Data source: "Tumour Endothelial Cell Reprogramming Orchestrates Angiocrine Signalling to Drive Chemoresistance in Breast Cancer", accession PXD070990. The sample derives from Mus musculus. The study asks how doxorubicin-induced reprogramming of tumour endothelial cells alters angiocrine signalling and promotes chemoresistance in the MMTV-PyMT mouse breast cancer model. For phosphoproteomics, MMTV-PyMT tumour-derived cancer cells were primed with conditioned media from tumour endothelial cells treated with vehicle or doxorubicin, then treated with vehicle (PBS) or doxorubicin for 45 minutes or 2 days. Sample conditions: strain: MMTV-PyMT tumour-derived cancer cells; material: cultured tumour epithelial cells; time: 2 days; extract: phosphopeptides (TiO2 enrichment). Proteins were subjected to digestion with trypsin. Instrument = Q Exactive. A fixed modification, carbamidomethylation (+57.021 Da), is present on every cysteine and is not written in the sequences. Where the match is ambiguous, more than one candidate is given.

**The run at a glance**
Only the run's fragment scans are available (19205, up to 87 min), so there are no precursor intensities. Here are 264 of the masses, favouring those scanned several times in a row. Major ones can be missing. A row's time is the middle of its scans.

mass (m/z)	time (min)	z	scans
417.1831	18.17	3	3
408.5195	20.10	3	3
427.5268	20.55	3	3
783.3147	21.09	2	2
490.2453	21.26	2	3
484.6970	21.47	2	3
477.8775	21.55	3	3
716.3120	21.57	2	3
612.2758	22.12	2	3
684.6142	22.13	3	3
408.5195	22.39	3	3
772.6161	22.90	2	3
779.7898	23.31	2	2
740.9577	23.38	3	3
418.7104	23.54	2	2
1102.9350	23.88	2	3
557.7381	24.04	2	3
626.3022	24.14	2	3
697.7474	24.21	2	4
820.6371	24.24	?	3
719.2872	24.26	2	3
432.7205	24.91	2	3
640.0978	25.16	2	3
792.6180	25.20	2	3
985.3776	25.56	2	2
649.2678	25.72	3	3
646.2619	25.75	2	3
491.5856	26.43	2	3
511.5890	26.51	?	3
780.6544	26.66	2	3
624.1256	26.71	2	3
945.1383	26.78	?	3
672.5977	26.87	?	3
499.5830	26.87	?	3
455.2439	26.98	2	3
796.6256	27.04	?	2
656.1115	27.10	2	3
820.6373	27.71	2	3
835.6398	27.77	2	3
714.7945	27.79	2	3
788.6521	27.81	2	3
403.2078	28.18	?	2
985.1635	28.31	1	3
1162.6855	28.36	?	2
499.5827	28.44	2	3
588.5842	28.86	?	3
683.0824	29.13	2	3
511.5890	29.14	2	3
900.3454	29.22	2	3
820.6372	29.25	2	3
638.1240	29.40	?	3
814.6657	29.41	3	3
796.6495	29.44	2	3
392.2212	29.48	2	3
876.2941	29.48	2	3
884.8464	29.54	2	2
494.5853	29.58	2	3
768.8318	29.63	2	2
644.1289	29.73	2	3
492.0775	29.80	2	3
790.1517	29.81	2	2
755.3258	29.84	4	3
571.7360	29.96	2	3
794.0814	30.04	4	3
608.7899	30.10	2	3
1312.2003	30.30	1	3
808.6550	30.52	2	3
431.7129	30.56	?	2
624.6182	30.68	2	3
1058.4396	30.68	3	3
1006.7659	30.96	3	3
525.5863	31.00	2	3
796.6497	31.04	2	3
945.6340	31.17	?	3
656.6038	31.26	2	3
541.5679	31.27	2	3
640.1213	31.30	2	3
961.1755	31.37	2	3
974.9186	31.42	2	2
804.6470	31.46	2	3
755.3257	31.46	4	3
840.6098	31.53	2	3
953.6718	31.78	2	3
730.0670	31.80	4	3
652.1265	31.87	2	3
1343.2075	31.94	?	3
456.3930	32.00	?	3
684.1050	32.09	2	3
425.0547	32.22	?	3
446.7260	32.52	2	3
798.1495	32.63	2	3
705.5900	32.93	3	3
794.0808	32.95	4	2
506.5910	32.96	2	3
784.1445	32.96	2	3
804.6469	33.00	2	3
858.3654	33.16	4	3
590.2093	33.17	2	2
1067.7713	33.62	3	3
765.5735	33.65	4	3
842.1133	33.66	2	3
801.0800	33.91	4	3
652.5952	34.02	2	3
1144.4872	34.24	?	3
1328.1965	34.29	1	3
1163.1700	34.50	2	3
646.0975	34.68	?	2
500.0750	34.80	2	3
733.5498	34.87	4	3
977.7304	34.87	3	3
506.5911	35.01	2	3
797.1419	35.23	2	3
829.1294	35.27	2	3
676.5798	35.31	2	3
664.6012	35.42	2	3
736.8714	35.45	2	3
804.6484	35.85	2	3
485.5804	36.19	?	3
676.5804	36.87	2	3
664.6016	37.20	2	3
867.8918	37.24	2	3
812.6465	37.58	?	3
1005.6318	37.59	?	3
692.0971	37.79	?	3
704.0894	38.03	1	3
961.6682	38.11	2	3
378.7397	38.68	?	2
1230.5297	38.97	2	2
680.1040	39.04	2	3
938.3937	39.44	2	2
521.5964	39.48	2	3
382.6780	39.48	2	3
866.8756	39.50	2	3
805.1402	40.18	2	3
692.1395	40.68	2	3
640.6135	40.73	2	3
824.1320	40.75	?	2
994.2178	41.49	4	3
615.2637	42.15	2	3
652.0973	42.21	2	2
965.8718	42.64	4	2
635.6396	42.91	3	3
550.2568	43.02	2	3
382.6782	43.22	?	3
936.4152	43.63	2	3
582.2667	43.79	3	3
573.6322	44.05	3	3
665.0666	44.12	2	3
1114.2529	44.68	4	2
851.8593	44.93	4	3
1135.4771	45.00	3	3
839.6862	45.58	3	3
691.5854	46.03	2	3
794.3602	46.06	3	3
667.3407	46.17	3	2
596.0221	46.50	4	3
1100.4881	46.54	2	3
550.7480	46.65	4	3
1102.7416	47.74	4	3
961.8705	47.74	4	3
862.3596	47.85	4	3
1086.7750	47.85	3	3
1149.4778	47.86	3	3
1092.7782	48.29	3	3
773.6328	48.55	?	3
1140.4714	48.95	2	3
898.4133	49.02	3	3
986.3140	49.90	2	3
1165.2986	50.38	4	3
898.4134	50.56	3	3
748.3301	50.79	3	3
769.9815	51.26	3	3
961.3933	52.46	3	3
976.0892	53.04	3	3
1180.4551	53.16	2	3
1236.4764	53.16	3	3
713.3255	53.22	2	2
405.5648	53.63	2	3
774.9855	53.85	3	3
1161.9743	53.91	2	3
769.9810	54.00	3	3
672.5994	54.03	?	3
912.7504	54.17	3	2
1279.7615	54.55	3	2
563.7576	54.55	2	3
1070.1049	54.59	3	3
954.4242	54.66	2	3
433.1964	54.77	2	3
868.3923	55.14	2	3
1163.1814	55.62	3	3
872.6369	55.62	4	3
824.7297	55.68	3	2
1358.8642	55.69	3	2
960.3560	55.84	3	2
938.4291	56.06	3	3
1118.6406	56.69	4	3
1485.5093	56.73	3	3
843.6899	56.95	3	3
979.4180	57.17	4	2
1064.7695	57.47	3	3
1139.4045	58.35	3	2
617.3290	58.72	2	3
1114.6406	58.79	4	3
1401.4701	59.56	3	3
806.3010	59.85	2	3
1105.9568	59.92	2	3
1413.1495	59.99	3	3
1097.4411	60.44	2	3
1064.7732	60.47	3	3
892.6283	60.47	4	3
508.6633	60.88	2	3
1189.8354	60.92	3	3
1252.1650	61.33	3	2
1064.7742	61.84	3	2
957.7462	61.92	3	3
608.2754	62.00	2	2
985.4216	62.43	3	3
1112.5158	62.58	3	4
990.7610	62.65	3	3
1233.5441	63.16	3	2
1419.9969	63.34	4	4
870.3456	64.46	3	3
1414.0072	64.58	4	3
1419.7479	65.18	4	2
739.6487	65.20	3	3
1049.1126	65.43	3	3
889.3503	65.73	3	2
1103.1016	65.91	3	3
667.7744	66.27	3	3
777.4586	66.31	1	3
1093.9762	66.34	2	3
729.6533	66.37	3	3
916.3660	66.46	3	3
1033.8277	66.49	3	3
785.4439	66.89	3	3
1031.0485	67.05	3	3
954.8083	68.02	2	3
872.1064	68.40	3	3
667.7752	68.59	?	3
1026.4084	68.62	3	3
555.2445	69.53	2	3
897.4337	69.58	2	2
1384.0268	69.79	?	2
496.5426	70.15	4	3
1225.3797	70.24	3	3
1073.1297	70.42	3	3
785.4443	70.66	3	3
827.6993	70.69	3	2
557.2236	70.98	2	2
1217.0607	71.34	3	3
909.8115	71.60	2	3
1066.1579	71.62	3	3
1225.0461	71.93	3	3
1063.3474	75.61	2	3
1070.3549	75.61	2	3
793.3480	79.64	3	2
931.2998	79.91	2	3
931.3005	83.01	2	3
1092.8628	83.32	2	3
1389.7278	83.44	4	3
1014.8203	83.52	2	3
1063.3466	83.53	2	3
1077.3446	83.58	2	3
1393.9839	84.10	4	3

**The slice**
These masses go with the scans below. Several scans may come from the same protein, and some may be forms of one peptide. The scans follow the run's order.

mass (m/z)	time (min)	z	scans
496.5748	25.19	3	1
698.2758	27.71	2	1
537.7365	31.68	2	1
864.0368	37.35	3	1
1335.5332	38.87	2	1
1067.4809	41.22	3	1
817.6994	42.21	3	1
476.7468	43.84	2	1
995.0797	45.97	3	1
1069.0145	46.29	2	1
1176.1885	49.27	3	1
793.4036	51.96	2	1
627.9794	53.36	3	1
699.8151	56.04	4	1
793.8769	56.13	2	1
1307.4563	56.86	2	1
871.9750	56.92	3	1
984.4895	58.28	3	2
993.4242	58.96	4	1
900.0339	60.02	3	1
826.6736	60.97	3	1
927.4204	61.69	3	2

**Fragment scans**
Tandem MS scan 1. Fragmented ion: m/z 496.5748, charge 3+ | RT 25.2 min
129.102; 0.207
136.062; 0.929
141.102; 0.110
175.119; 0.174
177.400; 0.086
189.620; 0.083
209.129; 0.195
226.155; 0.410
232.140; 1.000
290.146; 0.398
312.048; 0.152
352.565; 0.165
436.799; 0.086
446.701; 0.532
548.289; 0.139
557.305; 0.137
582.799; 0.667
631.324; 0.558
Assigned peaks:
y1: 175.12
y2: 232.14
y5: 557.31
y11++: 548.29
b2: 226.16
y12-H3PO4++: 582.80
y13-H3PO4++: 631.32
b2-NH3: 209.13
Rank 1: KPS(+79.97)GGPGNRPLDGR (prob. 90%)
Protein: Rho guanine nucleotide exchange factor 17 (Arhgef17, Q80U35)

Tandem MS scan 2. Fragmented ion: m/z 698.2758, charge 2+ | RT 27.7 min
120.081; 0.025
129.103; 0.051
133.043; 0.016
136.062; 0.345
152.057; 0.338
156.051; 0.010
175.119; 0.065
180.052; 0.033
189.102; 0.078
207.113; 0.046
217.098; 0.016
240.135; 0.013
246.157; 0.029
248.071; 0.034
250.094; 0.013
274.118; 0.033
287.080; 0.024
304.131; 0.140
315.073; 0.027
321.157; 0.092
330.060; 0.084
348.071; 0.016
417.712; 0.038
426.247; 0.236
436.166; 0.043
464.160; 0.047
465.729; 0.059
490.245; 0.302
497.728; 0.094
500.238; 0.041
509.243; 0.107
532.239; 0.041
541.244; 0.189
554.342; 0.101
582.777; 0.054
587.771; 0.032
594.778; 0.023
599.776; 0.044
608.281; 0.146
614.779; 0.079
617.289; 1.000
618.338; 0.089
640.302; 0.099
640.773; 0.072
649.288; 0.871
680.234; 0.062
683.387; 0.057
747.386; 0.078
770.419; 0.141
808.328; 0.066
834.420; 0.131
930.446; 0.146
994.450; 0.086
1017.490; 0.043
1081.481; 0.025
Assigned peaks:
y1: 175.12
y2: 246.16
y4: 490.25
y5: 618.34
y6: 747.39
y7: 834.42
y7++: 417.71
y8: 994.45
y8++: 497.73
y9: 1081.48
y9++: 541.24
y10++: 614.78
b2: 315.07
y4-CH4SO: 426.25
y5-CH4SO: 554.34
y6-CH4SO: 683.39
y7-CH4SO: 770.42
y8-CH4SO: 930.45
y8-CH4SO++: 465.73
y9-CH4SO++: 509.24
y9-H2O++: 532.24
y10-CH4SO++: 582.78
b2-H3PO4: 217.10
b3-H3PO4: 304.13
b4-H3PO4: 464.16
b6-H3PO4: 680.23
b7-H3PO4: 808.33
a2: 287.08
p-H3PO4++: 649.29
int SC: 248.07
imm(F): 120.08
imm(C(cam)): 133.04
Rank 1: S(+79.97)FSCSEKPM(+15.99)AR (prob. 99%)
Protein: Rho guanine nucleotide exchange factor 17 (Arhgef17, Q80U35)

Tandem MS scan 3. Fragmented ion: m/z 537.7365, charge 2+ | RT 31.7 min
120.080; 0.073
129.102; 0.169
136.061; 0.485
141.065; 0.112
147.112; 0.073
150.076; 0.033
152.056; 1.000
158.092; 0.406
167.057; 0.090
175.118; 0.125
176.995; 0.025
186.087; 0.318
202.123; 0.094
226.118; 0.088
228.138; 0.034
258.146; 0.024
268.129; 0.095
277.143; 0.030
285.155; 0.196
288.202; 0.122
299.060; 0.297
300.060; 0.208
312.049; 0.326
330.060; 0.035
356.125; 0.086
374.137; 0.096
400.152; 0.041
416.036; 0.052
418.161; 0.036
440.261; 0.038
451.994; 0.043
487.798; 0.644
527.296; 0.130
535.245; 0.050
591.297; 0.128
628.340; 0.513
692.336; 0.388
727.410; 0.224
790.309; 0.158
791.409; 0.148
Assigned peaks:
y1: 175.12
y2: 288.20
y6: 790.31
b2: 186.09
b3: 285.16
y6-H3PO4: 692.34
y7-H3PO4: 791.41
b3-NH3: 268.13
a2: 158.09
Rank 1: NAVTSM(+15.99)S(+79.97)IR (prob. 50%); NAVTS(+79.97)M(+15.99)SIR (prob. 45%)
Protein: Hyccin (Hycc1, Q6P9N1)

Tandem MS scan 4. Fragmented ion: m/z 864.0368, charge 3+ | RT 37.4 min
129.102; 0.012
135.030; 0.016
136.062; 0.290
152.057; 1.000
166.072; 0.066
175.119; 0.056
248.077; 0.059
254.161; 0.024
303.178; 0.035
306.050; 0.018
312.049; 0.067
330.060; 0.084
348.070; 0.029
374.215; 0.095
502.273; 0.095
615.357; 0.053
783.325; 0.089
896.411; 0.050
Assigned peaks:
y1: 175.12
y2: 303.18
y3: 374.22
y4: 502.27
y5: 615.36
b2: 254.16
b7: 783.33
b8: 896.41
Rank 1: RPSPDDDLTDEDNDDM(+15.99)QLQAQR (prob. 90%)
Protein: E3 ubiquitin-protein ligase NEDD4 (Nedd4, P46935)

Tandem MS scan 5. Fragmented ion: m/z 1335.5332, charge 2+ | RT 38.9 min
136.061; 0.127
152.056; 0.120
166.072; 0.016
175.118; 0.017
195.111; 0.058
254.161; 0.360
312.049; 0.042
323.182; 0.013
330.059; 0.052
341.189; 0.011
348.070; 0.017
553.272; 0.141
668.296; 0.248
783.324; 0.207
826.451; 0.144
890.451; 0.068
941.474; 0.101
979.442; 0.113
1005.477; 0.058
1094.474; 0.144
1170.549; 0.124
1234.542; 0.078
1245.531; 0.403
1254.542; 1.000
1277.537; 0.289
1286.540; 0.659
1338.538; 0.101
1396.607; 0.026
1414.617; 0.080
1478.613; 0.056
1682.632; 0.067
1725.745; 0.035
Relative to scan 4, this peptide measures about 79.96 Da heavier. Shared peaks include scan 4's b2, b7 and y1.
Assigned peaks:
y1: 175.12
y7: 890.45
y8: 1005.48
y10: 1234.54
y12: 1478.61
b2: 254.16
b3: 341.19
b5: 553.27
b6: 668.30
b7: 783.32
y7-CH4SO: 826.45
y8-CH4SO: 941.47
y10-CH4SO: 1170.55
y12-CH4SO: 1414.62
b3-H2O: 323.18
b9-H3PO4: 979.44
b10-H3PO4: 1094.47
b12-H3PO4: 1338.54
b15-H3PO4: 1682.63
p-H3PO4++: 1286.54
Rank 1: RPSPDDDLT(+79.97)DEDNDDM(+15.99)QLQAQR (prob. 99%)
Protein: E3 ubiquitin-protein ligase NEDD4 (Nedd4, P46935)

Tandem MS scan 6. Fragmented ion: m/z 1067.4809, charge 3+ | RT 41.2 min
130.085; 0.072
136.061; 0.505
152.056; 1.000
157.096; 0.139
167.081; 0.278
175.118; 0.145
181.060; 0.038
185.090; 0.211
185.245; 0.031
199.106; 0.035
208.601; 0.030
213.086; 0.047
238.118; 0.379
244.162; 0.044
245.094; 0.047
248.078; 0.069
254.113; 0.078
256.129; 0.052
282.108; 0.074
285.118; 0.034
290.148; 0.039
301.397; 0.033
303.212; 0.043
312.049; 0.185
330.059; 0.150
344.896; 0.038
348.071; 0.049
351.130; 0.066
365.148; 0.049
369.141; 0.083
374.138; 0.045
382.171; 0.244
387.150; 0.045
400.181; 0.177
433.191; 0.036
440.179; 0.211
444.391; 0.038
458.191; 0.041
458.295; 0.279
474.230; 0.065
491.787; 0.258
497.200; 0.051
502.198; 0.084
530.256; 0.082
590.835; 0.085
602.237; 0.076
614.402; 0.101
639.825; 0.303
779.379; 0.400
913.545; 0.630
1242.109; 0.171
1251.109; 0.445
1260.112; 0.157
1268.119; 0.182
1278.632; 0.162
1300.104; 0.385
Assigned peaks:
y4: 458.30
y5: 614.40
y8: 913.55
y11: 1278.63
y11++: 639.83
y23++: 1300.10
b4: 387.15
b5: 458.19
b7: 602.24
y1-NH3: 130.09
y9-H3PO4++: 491.79
y11-H3PO4++: 590.84
y23-H3PO4++: 1251.11
b3-H2O: 282.11
b4-H2O: 369.14
b5-H2O: 440.18
b6-H2O: 497.20
int PSA-H2O: 238.12
int PSA: 256.13
int PM(+15.99)E: 374.14
int SQSP: 400.18
int PM(+15.99)EQ: 502.20
Rank 1: DSPSAGSPM(+15.99)EQSESTLSQSPTS(+79.97)PTTRPTLK (prob. 90%)
Protein: Rho guanine nucleotide exchange factor 17 (Arhgef17, Q80U35)

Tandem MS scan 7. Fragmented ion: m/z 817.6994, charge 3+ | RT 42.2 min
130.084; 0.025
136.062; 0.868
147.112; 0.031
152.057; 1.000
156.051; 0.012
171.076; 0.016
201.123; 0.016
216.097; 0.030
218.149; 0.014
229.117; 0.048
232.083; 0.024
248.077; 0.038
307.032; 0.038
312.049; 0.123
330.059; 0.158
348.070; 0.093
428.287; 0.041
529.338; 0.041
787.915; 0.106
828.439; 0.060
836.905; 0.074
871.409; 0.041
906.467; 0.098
Assigned peaks:
y1: 147.11
y2: 218.15
y4: 428.29
y5: 529.34
y8: 828.44
y15++: 836.91
b2: 229.12
y1-NH3: 130.08
y15-H3PO4++: 787.92
y16-H3PO4++: 871.41
a2: 201.12
Rank 1: LDNTPAS(+79.97)PPRS(+79.97)PTEPSDTPIAK (prob. 65%); LDNTPAS(+79.97)PPRSPT(+79.97)EPSDTPIAK (prob. 10%); LDNT(+79.97)PASPPRS(+79.97)PTEPSDTPIAK (prob. 5%)
Protein: Transforming acidic coiled-coil-containing protein 2 (Tacc2, Q9JJG0)

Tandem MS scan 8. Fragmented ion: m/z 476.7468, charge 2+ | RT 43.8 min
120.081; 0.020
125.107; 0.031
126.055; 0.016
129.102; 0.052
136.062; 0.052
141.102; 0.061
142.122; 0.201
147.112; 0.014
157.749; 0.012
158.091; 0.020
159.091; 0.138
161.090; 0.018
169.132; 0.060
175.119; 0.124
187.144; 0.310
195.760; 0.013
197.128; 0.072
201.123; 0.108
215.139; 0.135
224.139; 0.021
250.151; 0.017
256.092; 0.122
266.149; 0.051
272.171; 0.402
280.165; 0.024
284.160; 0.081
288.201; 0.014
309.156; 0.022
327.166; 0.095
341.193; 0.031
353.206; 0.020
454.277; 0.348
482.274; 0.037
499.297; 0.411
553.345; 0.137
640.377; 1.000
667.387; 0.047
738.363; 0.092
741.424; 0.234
Assigned peaks:
y1: 175.12
y2: 272.17
y6: 738.36
b2: 215.14
y1-NH3: 158.09
y3-H3PO4: 341.19
y4-H3PO4: 454.28
y5-H3PO4: 553.35
y6-H3PO4: 640.38
y7-H3PO4: 741.42
b2-H2O: 197.13
b3-H2O: 284.16
a2: 187.14
Rank 1: LTSVLS(+79.97)PR (prob. 99%)
Protein: Rho guanine nucleotide exchange factor 17 (Arhgef17, Q80U35)

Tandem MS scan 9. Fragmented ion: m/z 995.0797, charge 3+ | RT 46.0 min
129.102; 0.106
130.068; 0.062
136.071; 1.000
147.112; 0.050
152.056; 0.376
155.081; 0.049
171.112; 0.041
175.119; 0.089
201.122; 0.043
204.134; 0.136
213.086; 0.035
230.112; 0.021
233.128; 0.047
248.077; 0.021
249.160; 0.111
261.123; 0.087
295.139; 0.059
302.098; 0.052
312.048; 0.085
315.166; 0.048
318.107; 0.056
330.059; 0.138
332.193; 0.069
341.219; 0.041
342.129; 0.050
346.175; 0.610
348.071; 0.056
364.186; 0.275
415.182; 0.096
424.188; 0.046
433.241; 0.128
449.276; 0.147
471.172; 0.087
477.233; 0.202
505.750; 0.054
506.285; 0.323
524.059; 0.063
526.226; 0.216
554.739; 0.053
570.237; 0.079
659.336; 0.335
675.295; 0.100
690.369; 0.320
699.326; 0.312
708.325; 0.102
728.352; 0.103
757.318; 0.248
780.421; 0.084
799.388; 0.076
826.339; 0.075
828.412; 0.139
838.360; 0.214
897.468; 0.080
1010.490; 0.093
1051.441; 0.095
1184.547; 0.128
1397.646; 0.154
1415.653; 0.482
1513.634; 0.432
Assigned peaks:
y1: 147.11
y2: 204.13
y3: 332.19
y4: 433.24
y6: 659.34
y7: 826.34
y10: 1051.44
y10++: 526.23
y11++: 554.74
b2: 171.11
b4: 415.18
b6: 675.30
b7: 838.36
y1-H2O: 129.10
y3-NH3: 315.17
y7-H3PO4: 728.35
y8-H3PO4: 799.39
y10-H3PO4++: 477.23
y11-H3PO4: 1010.49
y11-H3PO4++: 505.75
y13-H3PO4: 1184.55
int GED: 302.10
int EDP: 342.13
int PYY: 424.19
Rank 1: LGEDPYYTENGGGQGYSSGPGAS(+79.97)PETQGK (prob. 99%)
Protein: Hematopoietic progenitor cell antigen CD34 (Cd34, Q64314)

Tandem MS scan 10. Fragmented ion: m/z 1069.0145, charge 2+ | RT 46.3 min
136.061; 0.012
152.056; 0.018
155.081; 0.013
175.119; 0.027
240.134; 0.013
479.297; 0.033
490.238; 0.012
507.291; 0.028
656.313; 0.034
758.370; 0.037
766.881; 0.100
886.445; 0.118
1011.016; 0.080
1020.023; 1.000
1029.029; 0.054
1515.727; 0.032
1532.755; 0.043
Assigned peaks:
y1: 175.12
y3: 490.24
b2: 155.08
b6: 507.29
y5-H3PO4: 656.31
y13-H3PO4: 1532.76
y13-H3PO4++: 766.88
y16-H3PO4++: 886.45
a6: 479.30
p-H3PO4++: 1020.02
int PAA: 240.13
Rank 1: GPLPAAPPTAPERQPS(+79.97)WER (prob. 80%); GPLPAAPPT(+79.97)APERQPSWER (prob. 10%)
Protein: Reticulon-4 (Rtn4, Q99P72)

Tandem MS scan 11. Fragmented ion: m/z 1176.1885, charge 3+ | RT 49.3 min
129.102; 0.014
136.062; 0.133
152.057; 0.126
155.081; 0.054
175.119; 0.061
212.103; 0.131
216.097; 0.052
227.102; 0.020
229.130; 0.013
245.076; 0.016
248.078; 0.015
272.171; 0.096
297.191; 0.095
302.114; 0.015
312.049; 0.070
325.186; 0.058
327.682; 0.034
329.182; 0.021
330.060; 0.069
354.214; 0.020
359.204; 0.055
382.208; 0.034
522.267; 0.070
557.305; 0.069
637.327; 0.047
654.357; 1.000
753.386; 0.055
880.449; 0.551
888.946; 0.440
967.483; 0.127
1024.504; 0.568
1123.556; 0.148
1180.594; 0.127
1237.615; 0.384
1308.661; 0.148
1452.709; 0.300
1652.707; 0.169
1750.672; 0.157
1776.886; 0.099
Assigned peaks:
y1: 175.12
y2: 272.17
y3: 359.20
y5: 557.31
y6: 654.36
y6++: 327.68
y8: 880.45
y9: 967.48
y10: 1024.50
y12: 1180.59
y13: 1237.62
y14: 1308.66
y16: 1452.71
y20: 1776.89
y20++: 888.95
b2: 216.10
b3: 329.18
b15: 1750.67
y6-NH3: 637.33
b15-H3PO4: 1652.71
int PG: 155.08
int NP: 212.10
int PE: 227.10
int DE: 245.08
int LNP: 325.19
int LNPG: 382.21
Rank 1: SQLVHGCS(+79.97)QDSDELNPGGLGSAGGVGSPEPPTSPR (prob. 45%); SQLVHGCSQDS(+79.97)DELNPGGLGSAGGVGSPEPPTSPR (prob. 40%)
Protein: Rho guanine nucleotide exchange factor 17 (Arhgef17, Q80U35)

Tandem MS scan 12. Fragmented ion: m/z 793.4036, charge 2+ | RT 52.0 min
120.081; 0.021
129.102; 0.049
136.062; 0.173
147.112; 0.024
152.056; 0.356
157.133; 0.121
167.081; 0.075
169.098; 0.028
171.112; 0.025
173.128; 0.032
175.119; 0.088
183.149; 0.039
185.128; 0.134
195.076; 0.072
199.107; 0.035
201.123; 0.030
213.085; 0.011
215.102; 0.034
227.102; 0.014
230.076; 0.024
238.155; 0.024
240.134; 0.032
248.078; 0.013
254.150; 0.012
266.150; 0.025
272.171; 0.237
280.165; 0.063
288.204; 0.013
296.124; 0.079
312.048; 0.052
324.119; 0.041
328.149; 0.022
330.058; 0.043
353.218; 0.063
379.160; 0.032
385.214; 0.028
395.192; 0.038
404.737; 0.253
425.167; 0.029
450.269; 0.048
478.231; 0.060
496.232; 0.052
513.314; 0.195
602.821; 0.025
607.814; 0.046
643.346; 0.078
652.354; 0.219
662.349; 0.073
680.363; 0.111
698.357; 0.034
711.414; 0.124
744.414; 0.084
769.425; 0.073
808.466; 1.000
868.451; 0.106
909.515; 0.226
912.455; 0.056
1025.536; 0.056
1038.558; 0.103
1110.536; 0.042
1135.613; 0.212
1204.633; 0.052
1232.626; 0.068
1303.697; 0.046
Assigned peaks:
y1: 175.12
y2: 288.20
y5: 513.31
y7: 711.41
y8: 808.47
y8++: 404.74
y9: 909.52
y10: 1038.56
y11: 1135.61
b2: 185.13
y12-H3PO4: 1204.63
y12-H3PO4++: 602.82
y13-H3PO4: 1303.70
y13-H3PO4++: 652.35
b4-H3PO4: 353.22
b5-H3PO4: 450.27
b7-H3PO4: 680.36
a2: 157.13
p-H3PO4++: 744.41
int TP-CO: 171.11
int TP: 199.11
int PE: 227.10
int PET: 328.15
Rank 1: ALVS(+79.97)PETPPTPGALR (prob. 99%)
Protein: Rho guanine nucleotide exchange factor 17 (Arhgef17, Q80U35)

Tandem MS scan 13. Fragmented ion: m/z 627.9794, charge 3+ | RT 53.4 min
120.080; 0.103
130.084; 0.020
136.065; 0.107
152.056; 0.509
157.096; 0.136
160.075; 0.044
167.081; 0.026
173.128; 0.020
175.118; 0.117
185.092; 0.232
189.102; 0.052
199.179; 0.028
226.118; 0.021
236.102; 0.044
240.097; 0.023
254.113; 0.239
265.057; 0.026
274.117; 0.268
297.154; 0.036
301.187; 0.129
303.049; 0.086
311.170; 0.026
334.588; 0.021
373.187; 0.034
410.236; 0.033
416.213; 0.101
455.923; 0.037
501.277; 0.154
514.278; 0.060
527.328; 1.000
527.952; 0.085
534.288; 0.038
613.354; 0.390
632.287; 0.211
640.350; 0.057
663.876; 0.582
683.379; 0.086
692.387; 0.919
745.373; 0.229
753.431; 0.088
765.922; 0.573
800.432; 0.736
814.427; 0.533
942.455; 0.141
Assigned peaks:
y1: 175.12
y4: 501.28
y9++: 527.33
y11++: 613.35
y12++: 663.88
y13++: 692.39
y14++: 765.92
b2: 185.09
y5-NH3: 640.35
y6-NH3: 753.43
y13-H2O++: 683.38
y15-H3PO4++: 800.43
b2-H2O: 167.08
b3-H3PO4: 254.11
a2: 157.10
int PQ: 226.12
int PS(+79.97): 265.06
imm(F): 120.08
Rank 1: SPS(+79.97)FGTGDGLLLRPQTR (prob. 95%)
Protein: Rho guanine nucleotide exchange factor 17 (Arhgef17, Q80U35)

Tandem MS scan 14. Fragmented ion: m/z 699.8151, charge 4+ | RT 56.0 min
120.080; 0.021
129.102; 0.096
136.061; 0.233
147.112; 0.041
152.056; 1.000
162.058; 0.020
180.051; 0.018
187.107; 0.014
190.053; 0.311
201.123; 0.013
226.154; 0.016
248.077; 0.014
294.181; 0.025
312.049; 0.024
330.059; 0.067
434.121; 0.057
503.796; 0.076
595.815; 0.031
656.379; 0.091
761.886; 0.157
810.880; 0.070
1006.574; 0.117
Assigned peaks:
y1: 147.11
y2: 294.18
y6: 656.38
y9: 1006.57
y9++: 503.80
y15++: 810.88
b1: 190.05
b3: 434.12
y1-H2O: 129.10
y11-H3PO4++: 595.82
y15-H3PO4++: 761.89
a1: 162.06
int VS: 187.11
int SL: 201.12
imm(F): 120.08
Rank 1: (+42.01)-M(+15.99)EDIDQSSLVSSSADS(+79.97)PPRPPPAFK (prob. 85%)
Protein: Reticulon-4 (Rtn4, Q99P72)

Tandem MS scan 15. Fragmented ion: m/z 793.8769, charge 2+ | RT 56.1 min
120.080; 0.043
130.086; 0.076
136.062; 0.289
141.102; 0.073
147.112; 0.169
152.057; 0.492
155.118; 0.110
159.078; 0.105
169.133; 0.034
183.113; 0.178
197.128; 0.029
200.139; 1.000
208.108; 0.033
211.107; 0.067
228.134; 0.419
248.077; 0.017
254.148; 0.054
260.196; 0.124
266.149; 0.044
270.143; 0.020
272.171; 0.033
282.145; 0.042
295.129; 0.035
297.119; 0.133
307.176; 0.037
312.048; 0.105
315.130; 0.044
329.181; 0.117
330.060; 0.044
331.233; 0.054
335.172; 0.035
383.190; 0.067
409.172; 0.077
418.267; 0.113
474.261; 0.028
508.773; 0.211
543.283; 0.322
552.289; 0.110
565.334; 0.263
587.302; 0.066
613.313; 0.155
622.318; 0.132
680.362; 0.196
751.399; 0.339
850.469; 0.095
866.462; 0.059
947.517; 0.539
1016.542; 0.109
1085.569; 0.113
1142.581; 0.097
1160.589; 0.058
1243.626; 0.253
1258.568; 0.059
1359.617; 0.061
Assigned peaks:
y1: 147.11
y2: 260.20
y3: 331.23
y4: 418.27
y5: 565.33
y6: 680.36
y7: 751.40
y8: 850.47
y9: 947.52
y9++: 474.26
y12: 1258.57
y13: 1359.62
b2: 228.13
b3: 329.18
y1-NH3: 130.09
y10-H3PO4: 1016.54
y10-H3PO4++: 508.77
y11-H3PO4++: 552.29
y12-H3PO4: 1160.59
b2-NH3: 211.11
a2: 200.14
int TG: 159.08
int PV-CO: 169.13
int PV: 197.13
int PVAD: 383.19
imm(F): 120.08
Rank 1: NITGSS(+79.97)PVADFSAIK (prob. 98%)
Protein: Epidermal growth factor receptor substrate 15 (Eps15, P42567)

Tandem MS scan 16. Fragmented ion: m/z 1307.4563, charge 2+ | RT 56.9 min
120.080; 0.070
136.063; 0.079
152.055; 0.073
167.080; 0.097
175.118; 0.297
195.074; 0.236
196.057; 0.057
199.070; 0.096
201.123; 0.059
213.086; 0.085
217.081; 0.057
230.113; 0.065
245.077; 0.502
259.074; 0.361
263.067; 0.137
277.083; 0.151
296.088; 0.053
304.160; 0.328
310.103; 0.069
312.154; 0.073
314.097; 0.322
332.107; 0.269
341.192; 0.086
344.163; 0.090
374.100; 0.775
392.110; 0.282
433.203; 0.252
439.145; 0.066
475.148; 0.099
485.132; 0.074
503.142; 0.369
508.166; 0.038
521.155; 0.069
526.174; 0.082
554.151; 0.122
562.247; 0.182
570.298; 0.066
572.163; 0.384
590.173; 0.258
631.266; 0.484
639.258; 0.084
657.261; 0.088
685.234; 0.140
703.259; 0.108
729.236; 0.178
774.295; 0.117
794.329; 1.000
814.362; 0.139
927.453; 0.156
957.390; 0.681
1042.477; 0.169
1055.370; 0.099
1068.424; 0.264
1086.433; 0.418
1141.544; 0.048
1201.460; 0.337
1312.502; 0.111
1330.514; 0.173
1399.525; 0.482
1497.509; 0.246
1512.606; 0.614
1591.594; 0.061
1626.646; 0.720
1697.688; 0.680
Assigned peaks:
y1: 175.12
y2: 304.16
y3: 433.20
y4: 562.25
y5: 729.24
y7: 1055.37
b2: 277.08
b3: 392.11
b4: 521.16
y5-H3PO4: 631.27
y6-H3PO4: 794.33
y7-H3PO4: 957.39
y8-H3PO4: 1086.43
y9-H3PO4: 1201.46
y10-H3PO4: 1330.51
y11-H3PO4: 1497.51
b2-CH4SO: 213.09
b2-H2O: 259.07
b3-H2O: 374.10
b4-H2O: 503.14
b5-H2O: 590.17
b6-H2O: 703.26
b7-H2O: 774.30
int ES-H2O: 199.07
int SL: 201.12
int ES: 217.08
int DE: 245.08
int M(+15.99)D: 263.07
int DES-H2O: 314.10
int DES: 332.11
Rank 1: EM(+15.99)DESLANLS(+79.97)EDEYYS(+79.97)EEER (prob. 98%)
Protein: Lysine-specific histone demethylase 1A (Kdm1a, Q6ZQ88)

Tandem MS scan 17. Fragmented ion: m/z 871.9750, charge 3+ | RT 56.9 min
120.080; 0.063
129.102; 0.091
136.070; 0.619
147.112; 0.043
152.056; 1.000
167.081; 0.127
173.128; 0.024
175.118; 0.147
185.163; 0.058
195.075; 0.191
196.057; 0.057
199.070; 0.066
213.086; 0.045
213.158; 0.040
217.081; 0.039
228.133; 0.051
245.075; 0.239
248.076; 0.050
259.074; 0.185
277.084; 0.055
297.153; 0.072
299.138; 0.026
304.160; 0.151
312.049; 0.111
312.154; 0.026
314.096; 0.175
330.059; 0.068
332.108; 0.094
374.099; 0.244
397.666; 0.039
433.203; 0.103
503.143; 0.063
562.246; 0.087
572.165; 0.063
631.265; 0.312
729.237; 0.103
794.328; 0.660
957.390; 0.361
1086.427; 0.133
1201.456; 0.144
The same neutral mass as scan 16, at another charge and at about the same time. A modification may sit on another residue here, which would move the fragments between the two sites. Shared peaks include that scan's b2, y1, y2, y3, y4 and y5.
Assigned peaks:
y1: 175.12
y2: 304.16
y3: 433.20
y4: 562.25
y5: 729.24
b2: 277.08
y5-H3PO4: 631.27
y6-H3PO4: 794.33
y6-H3PO4++: 397.67
y7-H3PO4: 957.39
y8-H3PO4: 1086.43
y9-H3PO4: 1201.46
b2-CH4SO: 213.09
b2-H2O: 259.07
b3-H2O: 374.10
b4-H2O: 503.14
int SE-H2O: 199.07
int SE: 217.08
int NL: 228.13
int DE: 245.08
int SED-H2O: 314.10
int SED: 332.11
Rank 1: EM(+15.99)DES(+79.97)LANLSEDEYYS(+79.97)EEER (prob. 60%); EM(+15.99)DESLANLS(+79.97)EDEYYS(+79.97)EEER (prob. 35%)
Protein: Lysine-specific histone demethylase 1A (Kdm1a, Q6ZQ88)

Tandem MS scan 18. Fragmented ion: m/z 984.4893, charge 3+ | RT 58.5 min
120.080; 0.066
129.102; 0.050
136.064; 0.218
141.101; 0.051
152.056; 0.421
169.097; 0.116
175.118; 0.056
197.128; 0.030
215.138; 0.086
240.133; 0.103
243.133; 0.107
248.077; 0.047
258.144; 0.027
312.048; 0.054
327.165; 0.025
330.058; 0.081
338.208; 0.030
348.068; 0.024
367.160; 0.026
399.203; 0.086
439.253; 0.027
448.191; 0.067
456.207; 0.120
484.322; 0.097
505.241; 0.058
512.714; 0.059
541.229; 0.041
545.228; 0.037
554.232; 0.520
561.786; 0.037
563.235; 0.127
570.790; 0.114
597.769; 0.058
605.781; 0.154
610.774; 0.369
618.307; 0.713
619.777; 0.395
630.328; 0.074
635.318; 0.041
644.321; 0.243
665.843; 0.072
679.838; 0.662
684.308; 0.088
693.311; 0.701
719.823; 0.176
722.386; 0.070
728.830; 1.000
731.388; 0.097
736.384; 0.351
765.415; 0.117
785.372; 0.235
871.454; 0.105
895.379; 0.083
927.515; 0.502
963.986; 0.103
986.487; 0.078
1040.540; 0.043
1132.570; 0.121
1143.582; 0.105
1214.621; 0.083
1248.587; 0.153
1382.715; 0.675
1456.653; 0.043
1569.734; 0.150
Assigned peaks:
y6: 618.31
y7: 731.39
y9: 927.52
y11: 1143.58
y12: 1214.62
y14: 1382.72
b8: 895.38
b8++: 448.19
b9++: 512.71
b10++: 563.24
b11++: 619.78
b12++: 693.31
b13: 1456.65
b13++: 728.83
b14: 1569.73
b14++: 785.37
y1-H2O: 129.10
y2-H2O: 258.14
b4-H2O: 439.25
b8-H3PO4++: 399.20
b10-H2O++: 554.23
b11-H3PO4++: 570.79
b11-H2O++: 610.77
b12-H3PO4++: 644.32
b12-H2O++: 684.31
b13-H3PO4++: 679.84
b13-H2O++: 719.82
b14-H3PO4++: 736.38
b19-H3PO4++: 963.99
int PA-CO: 141.10
int PA: 169.10
int PV: 197.13
int TL: 215.14
int PAA: 240.13
int PAAS: 327.17
int PAASE: 456.21
imm(F): 120.08
Rank 1: RRGSGS(+79.97)VDETLFALPAASEPVIPSSAEK (prob. 45%); RRGS(+79.97)GSVDETLFALPAASEPVIPSSAEK (prob. 45%)
Protein: Reticulon-4 (Rtn4, Q99P72)

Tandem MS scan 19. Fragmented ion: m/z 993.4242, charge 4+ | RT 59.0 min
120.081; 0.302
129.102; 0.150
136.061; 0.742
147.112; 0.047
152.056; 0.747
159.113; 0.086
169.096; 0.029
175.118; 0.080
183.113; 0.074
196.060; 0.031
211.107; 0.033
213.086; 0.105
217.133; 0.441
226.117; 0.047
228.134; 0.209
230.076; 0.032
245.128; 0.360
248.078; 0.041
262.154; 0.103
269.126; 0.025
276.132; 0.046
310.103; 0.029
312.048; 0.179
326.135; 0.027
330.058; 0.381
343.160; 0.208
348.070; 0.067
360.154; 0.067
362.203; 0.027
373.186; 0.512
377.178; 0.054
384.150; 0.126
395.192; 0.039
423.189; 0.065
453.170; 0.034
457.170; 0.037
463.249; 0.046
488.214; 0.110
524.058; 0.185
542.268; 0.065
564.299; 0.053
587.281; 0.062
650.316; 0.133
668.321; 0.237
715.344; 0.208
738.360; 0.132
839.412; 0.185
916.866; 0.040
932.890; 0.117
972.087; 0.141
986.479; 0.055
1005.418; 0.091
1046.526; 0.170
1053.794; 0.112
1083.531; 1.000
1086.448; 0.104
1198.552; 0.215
Assigned peaks:
y1: 147.11
y3: 362.20
y4: 463.25
y5: 564.30
y7: 738.36
y8: 839.41
y9: 986.48
y10: 1083.53
y10++: 542.27
y11: 1198.55
y16++: 932.89
b2: 228.13
b3: 343.16
b5: 587.28
b6: 715.34
y1-H2O: 129.10
b2-NH3: 211.11
b3-NH3: 326.14
b4-NH3: 423.19
int PGN: 269.13
int DPF: 360.15
int PFQ: 373.19
int PGND: 384.15
int DPFQ: 488.21
imm(F): 120.08
Rank 1: LNDPFQPFPGNDS(+79.97)PKEKDPDM(+15.99)FCDPFTSSTTTNK (prob. 90%)
Protein: Epidermal growth factor receptor substrate 15 (Eps15, P42567)

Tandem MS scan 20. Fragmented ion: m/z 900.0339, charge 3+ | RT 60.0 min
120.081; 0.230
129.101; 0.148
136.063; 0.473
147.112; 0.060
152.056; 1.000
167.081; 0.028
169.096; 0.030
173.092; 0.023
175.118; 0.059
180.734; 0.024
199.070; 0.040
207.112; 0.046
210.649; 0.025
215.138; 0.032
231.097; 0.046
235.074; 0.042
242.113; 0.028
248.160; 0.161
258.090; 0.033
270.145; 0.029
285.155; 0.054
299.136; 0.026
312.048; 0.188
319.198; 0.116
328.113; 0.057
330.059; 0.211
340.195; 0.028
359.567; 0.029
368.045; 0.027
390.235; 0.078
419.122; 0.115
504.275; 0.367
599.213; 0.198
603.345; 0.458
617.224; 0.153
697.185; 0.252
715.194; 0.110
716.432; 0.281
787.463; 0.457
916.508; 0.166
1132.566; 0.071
Assigned peaks:
y1: 147.11
y2: 248.16
y3: 319.20
y4: 390.24
y5: 504.28
y6: 603.35
y7: 716.43
y8: 787.46
y9: 916.51
y11: 1132.57
b2: 235.07
b6: 715.19
y1-H2O: 129.10
b4-H3PO4: 419.12
b6-H3PO4: 617.22
b6-H2O: 697.19
int AT: 173.09
int TE: 231.10
int PC: 258.09
int VNA: 285.16
imm(F): 120.08
Rank 1: M(+15.99)SDS(+79.97)PTPCSGSSFEDTEALVNAATK (prob. 95%)
Protein: Transforming acidic coiled-coil-containing protein 2 (Tacc2, Q9JJG0)

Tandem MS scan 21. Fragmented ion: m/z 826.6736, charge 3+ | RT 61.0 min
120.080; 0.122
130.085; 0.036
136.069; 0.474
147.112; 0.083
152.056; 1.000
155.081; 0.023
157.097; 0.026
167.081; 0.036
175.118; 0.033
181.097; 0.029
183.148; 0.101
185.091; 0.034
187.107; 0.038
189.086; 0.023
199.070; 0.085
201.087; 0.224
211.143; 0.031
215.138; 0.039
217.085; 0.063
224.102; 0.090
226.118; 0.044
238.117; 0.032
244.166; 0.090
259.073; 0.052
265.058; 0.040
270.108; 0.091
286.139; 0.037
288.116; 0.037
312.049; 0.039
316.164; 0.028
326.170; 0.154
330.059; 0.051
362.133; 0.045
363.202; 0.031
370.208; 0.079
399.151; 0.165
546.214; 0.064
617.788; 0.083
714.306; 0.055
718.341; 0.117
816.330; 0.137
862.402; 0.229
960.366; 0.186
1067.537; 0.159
Assigned peaks:
y1: 147.11
y2: 244.17
y7: 816.33
y9: 960.37
b2: 217.09
b3: 288.12
y1-NH3: 130.09
y3-H3PO4++: 157.10
y4-H3PO4: 370.21
y6-H3PO4++: 316.16
y7-H3PO4: 718.34
y9-H3PO4: 862.40
b2-H2O: 199.07
b3-H2O: 270.11
b4-H2O: 399.15
b5-H2O: 546.21
a2: 189.09
imm(F): 120.08
Rank 1: ESAEFSVLEYSEM(+15.99)GSSFNGS(+79.97)PK (prob. 90%)
Protein: Reticulon-4 (Rtn4, Q99P72)

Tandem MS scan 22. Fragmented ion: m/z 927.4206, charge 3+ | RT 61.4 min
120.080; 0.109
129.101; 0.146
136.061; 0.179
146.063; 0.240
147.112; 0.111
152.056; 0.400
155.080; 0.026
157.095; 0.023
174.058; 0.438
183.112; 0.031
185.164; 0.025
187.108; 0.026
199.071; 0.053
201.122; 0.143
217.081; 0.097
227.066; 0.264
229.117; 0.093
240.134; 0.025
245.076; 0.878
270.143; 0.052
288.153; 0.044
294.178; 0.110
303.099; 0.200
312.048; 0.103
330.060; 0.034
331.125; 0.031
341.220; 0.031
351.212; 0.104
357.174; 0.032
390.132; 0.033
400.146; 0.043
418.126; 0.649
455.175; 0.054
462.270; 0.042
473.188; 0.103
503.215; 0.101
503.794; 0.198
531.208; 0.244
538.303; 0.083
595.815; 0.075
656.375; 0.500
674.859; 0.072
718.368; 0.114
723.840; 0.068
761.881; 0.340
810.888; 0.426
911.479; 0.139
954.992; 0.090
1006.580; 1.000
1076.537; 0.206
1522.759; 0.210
Against scan 14, the neutral mass is about 15.99 Da lighter. The peaks in common include that scan's y1, y2, y6, y9 and y9++. Moved by the same mass: that scan's b1 to 174.06, b3 to 418.13.
Assigned peaks:
y1: 147.11
y2: 294.18
y3++: 183.11
y4: 462.27
y6: 656.38
y9: 1006.58
y9++: 503.79
y13++: 723.84
b1: 174.06
b2: 303.10
b3: 418.13
b4: 531.21
y1-H2O: 129.10
y10-H3PO4++: 538.30
y11-H3PO4++: 595.82
y13-H3PO4++: 674.86
y14-H3PO4++: 718.37
y15-H3PO4: 1522.76
y15-H3PO4++: 761.88
y18-H3PO4++: 911.48
y19-H3PO4++: 954.99
y21-H3PO4++: 1076.54
a1: 146.06
a3: 390.13
a4: 503.22
int VS: 187.11
int SL: 201.12
int ED-CO: 217.08
int ED-H2O: 227.07
int DI: 229.12
int ED: 245.08
int SSL-H2O: 270.14
int SSL: 288.15
int DQS: 331.13
int PPR: 351.21
int IDQ: 357.17
int EDID: 473.19
imm(F): 120.08
Rank 1: (+42.01)-MEDIDQSSLVSSSADS(+79.97)PPRPPPAFK (prob. 99%)
Protein: Reticulon-4 (Rtn4, Q99P72)

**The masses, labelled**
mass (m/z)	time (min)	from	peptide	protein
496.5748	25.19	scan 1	KPS(+79.97)GGPGNRPLDGR	Arhgef17
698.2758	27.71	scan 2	S(+79.97)FSCSEKPM(+15.99)AR	Arhgef17
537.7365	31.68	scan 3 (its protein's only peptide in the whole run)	NAVTSM(+15.99)S(+79.97)IR (site uncertain)	Hycc1 (rests on one peptide)
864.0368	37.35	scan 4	RPSPDDDLTDEDNDDM(+15.99)QLQAQR	Nedd4
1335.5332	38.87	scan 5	RPSPDDDLT(+79.97)DEDNDDM(+15.99)QLQAQR	Nedd4
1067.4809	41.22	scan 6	DSPSAGSPM(+15.99)EQSESTLSQSPTS(+79.97)PTTRPTLK	Arhgef17
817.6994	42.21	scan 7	LDNTPAS(+79.97)PPRS(+79.97)PTEPSDTPIAK (site uncertain)	Tacc2
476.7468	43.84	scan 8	LTSVLS(+79.97)PR	Arhgef17
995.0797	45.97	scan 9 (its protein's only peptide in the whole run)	LGEDPYYTENGGGQGYSSGPGAS(+79.97)PETQGK	Cd34 (rests on one peptide)
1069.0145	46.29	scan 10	GPLPAAPPTAPERQPS(+79.97)WER (site uncertain)	Rtn4
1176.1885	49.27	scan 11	SQLVHGCS(+79.97)QDSDELNPGGLGSAGGVGSPEPPTSPR (site uncertain)	Arhgef17
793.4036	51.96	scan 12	ALVS(+79.97)PETPPTPGALR	Arhgef17
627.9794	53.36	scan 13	SPS(+79.97)FGTGDGLLLRPQTR	Arhgef17
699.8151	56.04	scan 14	(+42.01)-M(+15.99)EDIDQSSLVSSSADS(+79.97)PPRPPPAFK	Rtn4
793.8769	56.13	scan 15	NITGSS(+79.97)PVADFSAIK	Eps15
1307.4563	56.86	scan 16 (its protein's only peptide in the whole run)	EM(+15.99)DESLANLS(+79.97)EDEYYS(+79.97)EEER	Kdm1a (rests on one peptide)
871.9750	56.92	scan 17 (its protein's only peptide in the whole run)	EM(+15.99)DES(+79.97)LANLSEDEYYS(+79.97)EEER (site uncertain)	Kdm1a (rests on one peptide)
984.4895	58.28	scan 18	RRGSGS(+79.97)VDETLFALPAASEPVIPSSAEK (site uncertain)	Rtn4
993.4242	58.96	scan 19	LNDPFQPFPGNDS(+79.97)PKEKDPDM(+15.99)FCDPFTSSTTTNK	Eps15
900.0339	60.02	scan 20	M(+15.99)SDS(+79.97)PTPCSGSSFEDTEALVNAATK	Tacc2
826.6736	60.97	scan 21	ESAEFSVLEYSEM(+15.99)GSSFNGS(+79.97)PK	Rtn4
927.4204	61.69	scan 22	(+42.01)-MEDIDQSSLVSSSADS(+79.97)PPRPPPAFK	Rtn4

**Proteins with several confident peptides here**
- Scans 1, 2, 6, 8, 11, 12 and 13: 7 peptides of Rho guanine nucleotide exchange factor 17 (Arhgef17, Q80U35). These scans cover residues 298-332, 412-428, 484-527, 538-548, 686-700 and 901-908 of its 2057 residues.
- Scans 7 and 20: 2 peptides of Transforming acidic coiled-coil-containing protein 2 (Tacc2, Q9JJG0). These scans cover residues 504-525 and 768-792 of its 1149 residues.
- Scans 10, 14, 18, 21 and 22: 4 peptides of Reticulon-4 (Rtn4, Q99P72). These scans cover residues 1-25, 90-108, 162-189 and 272-293 of its 1162 residues.
- Scans 15 and 19: 2 peptides of Epidermal growth factor receptor substrate 15 (Eps15, P42567). These scans cover residues 319-333 and 804-837 of its 897 residues.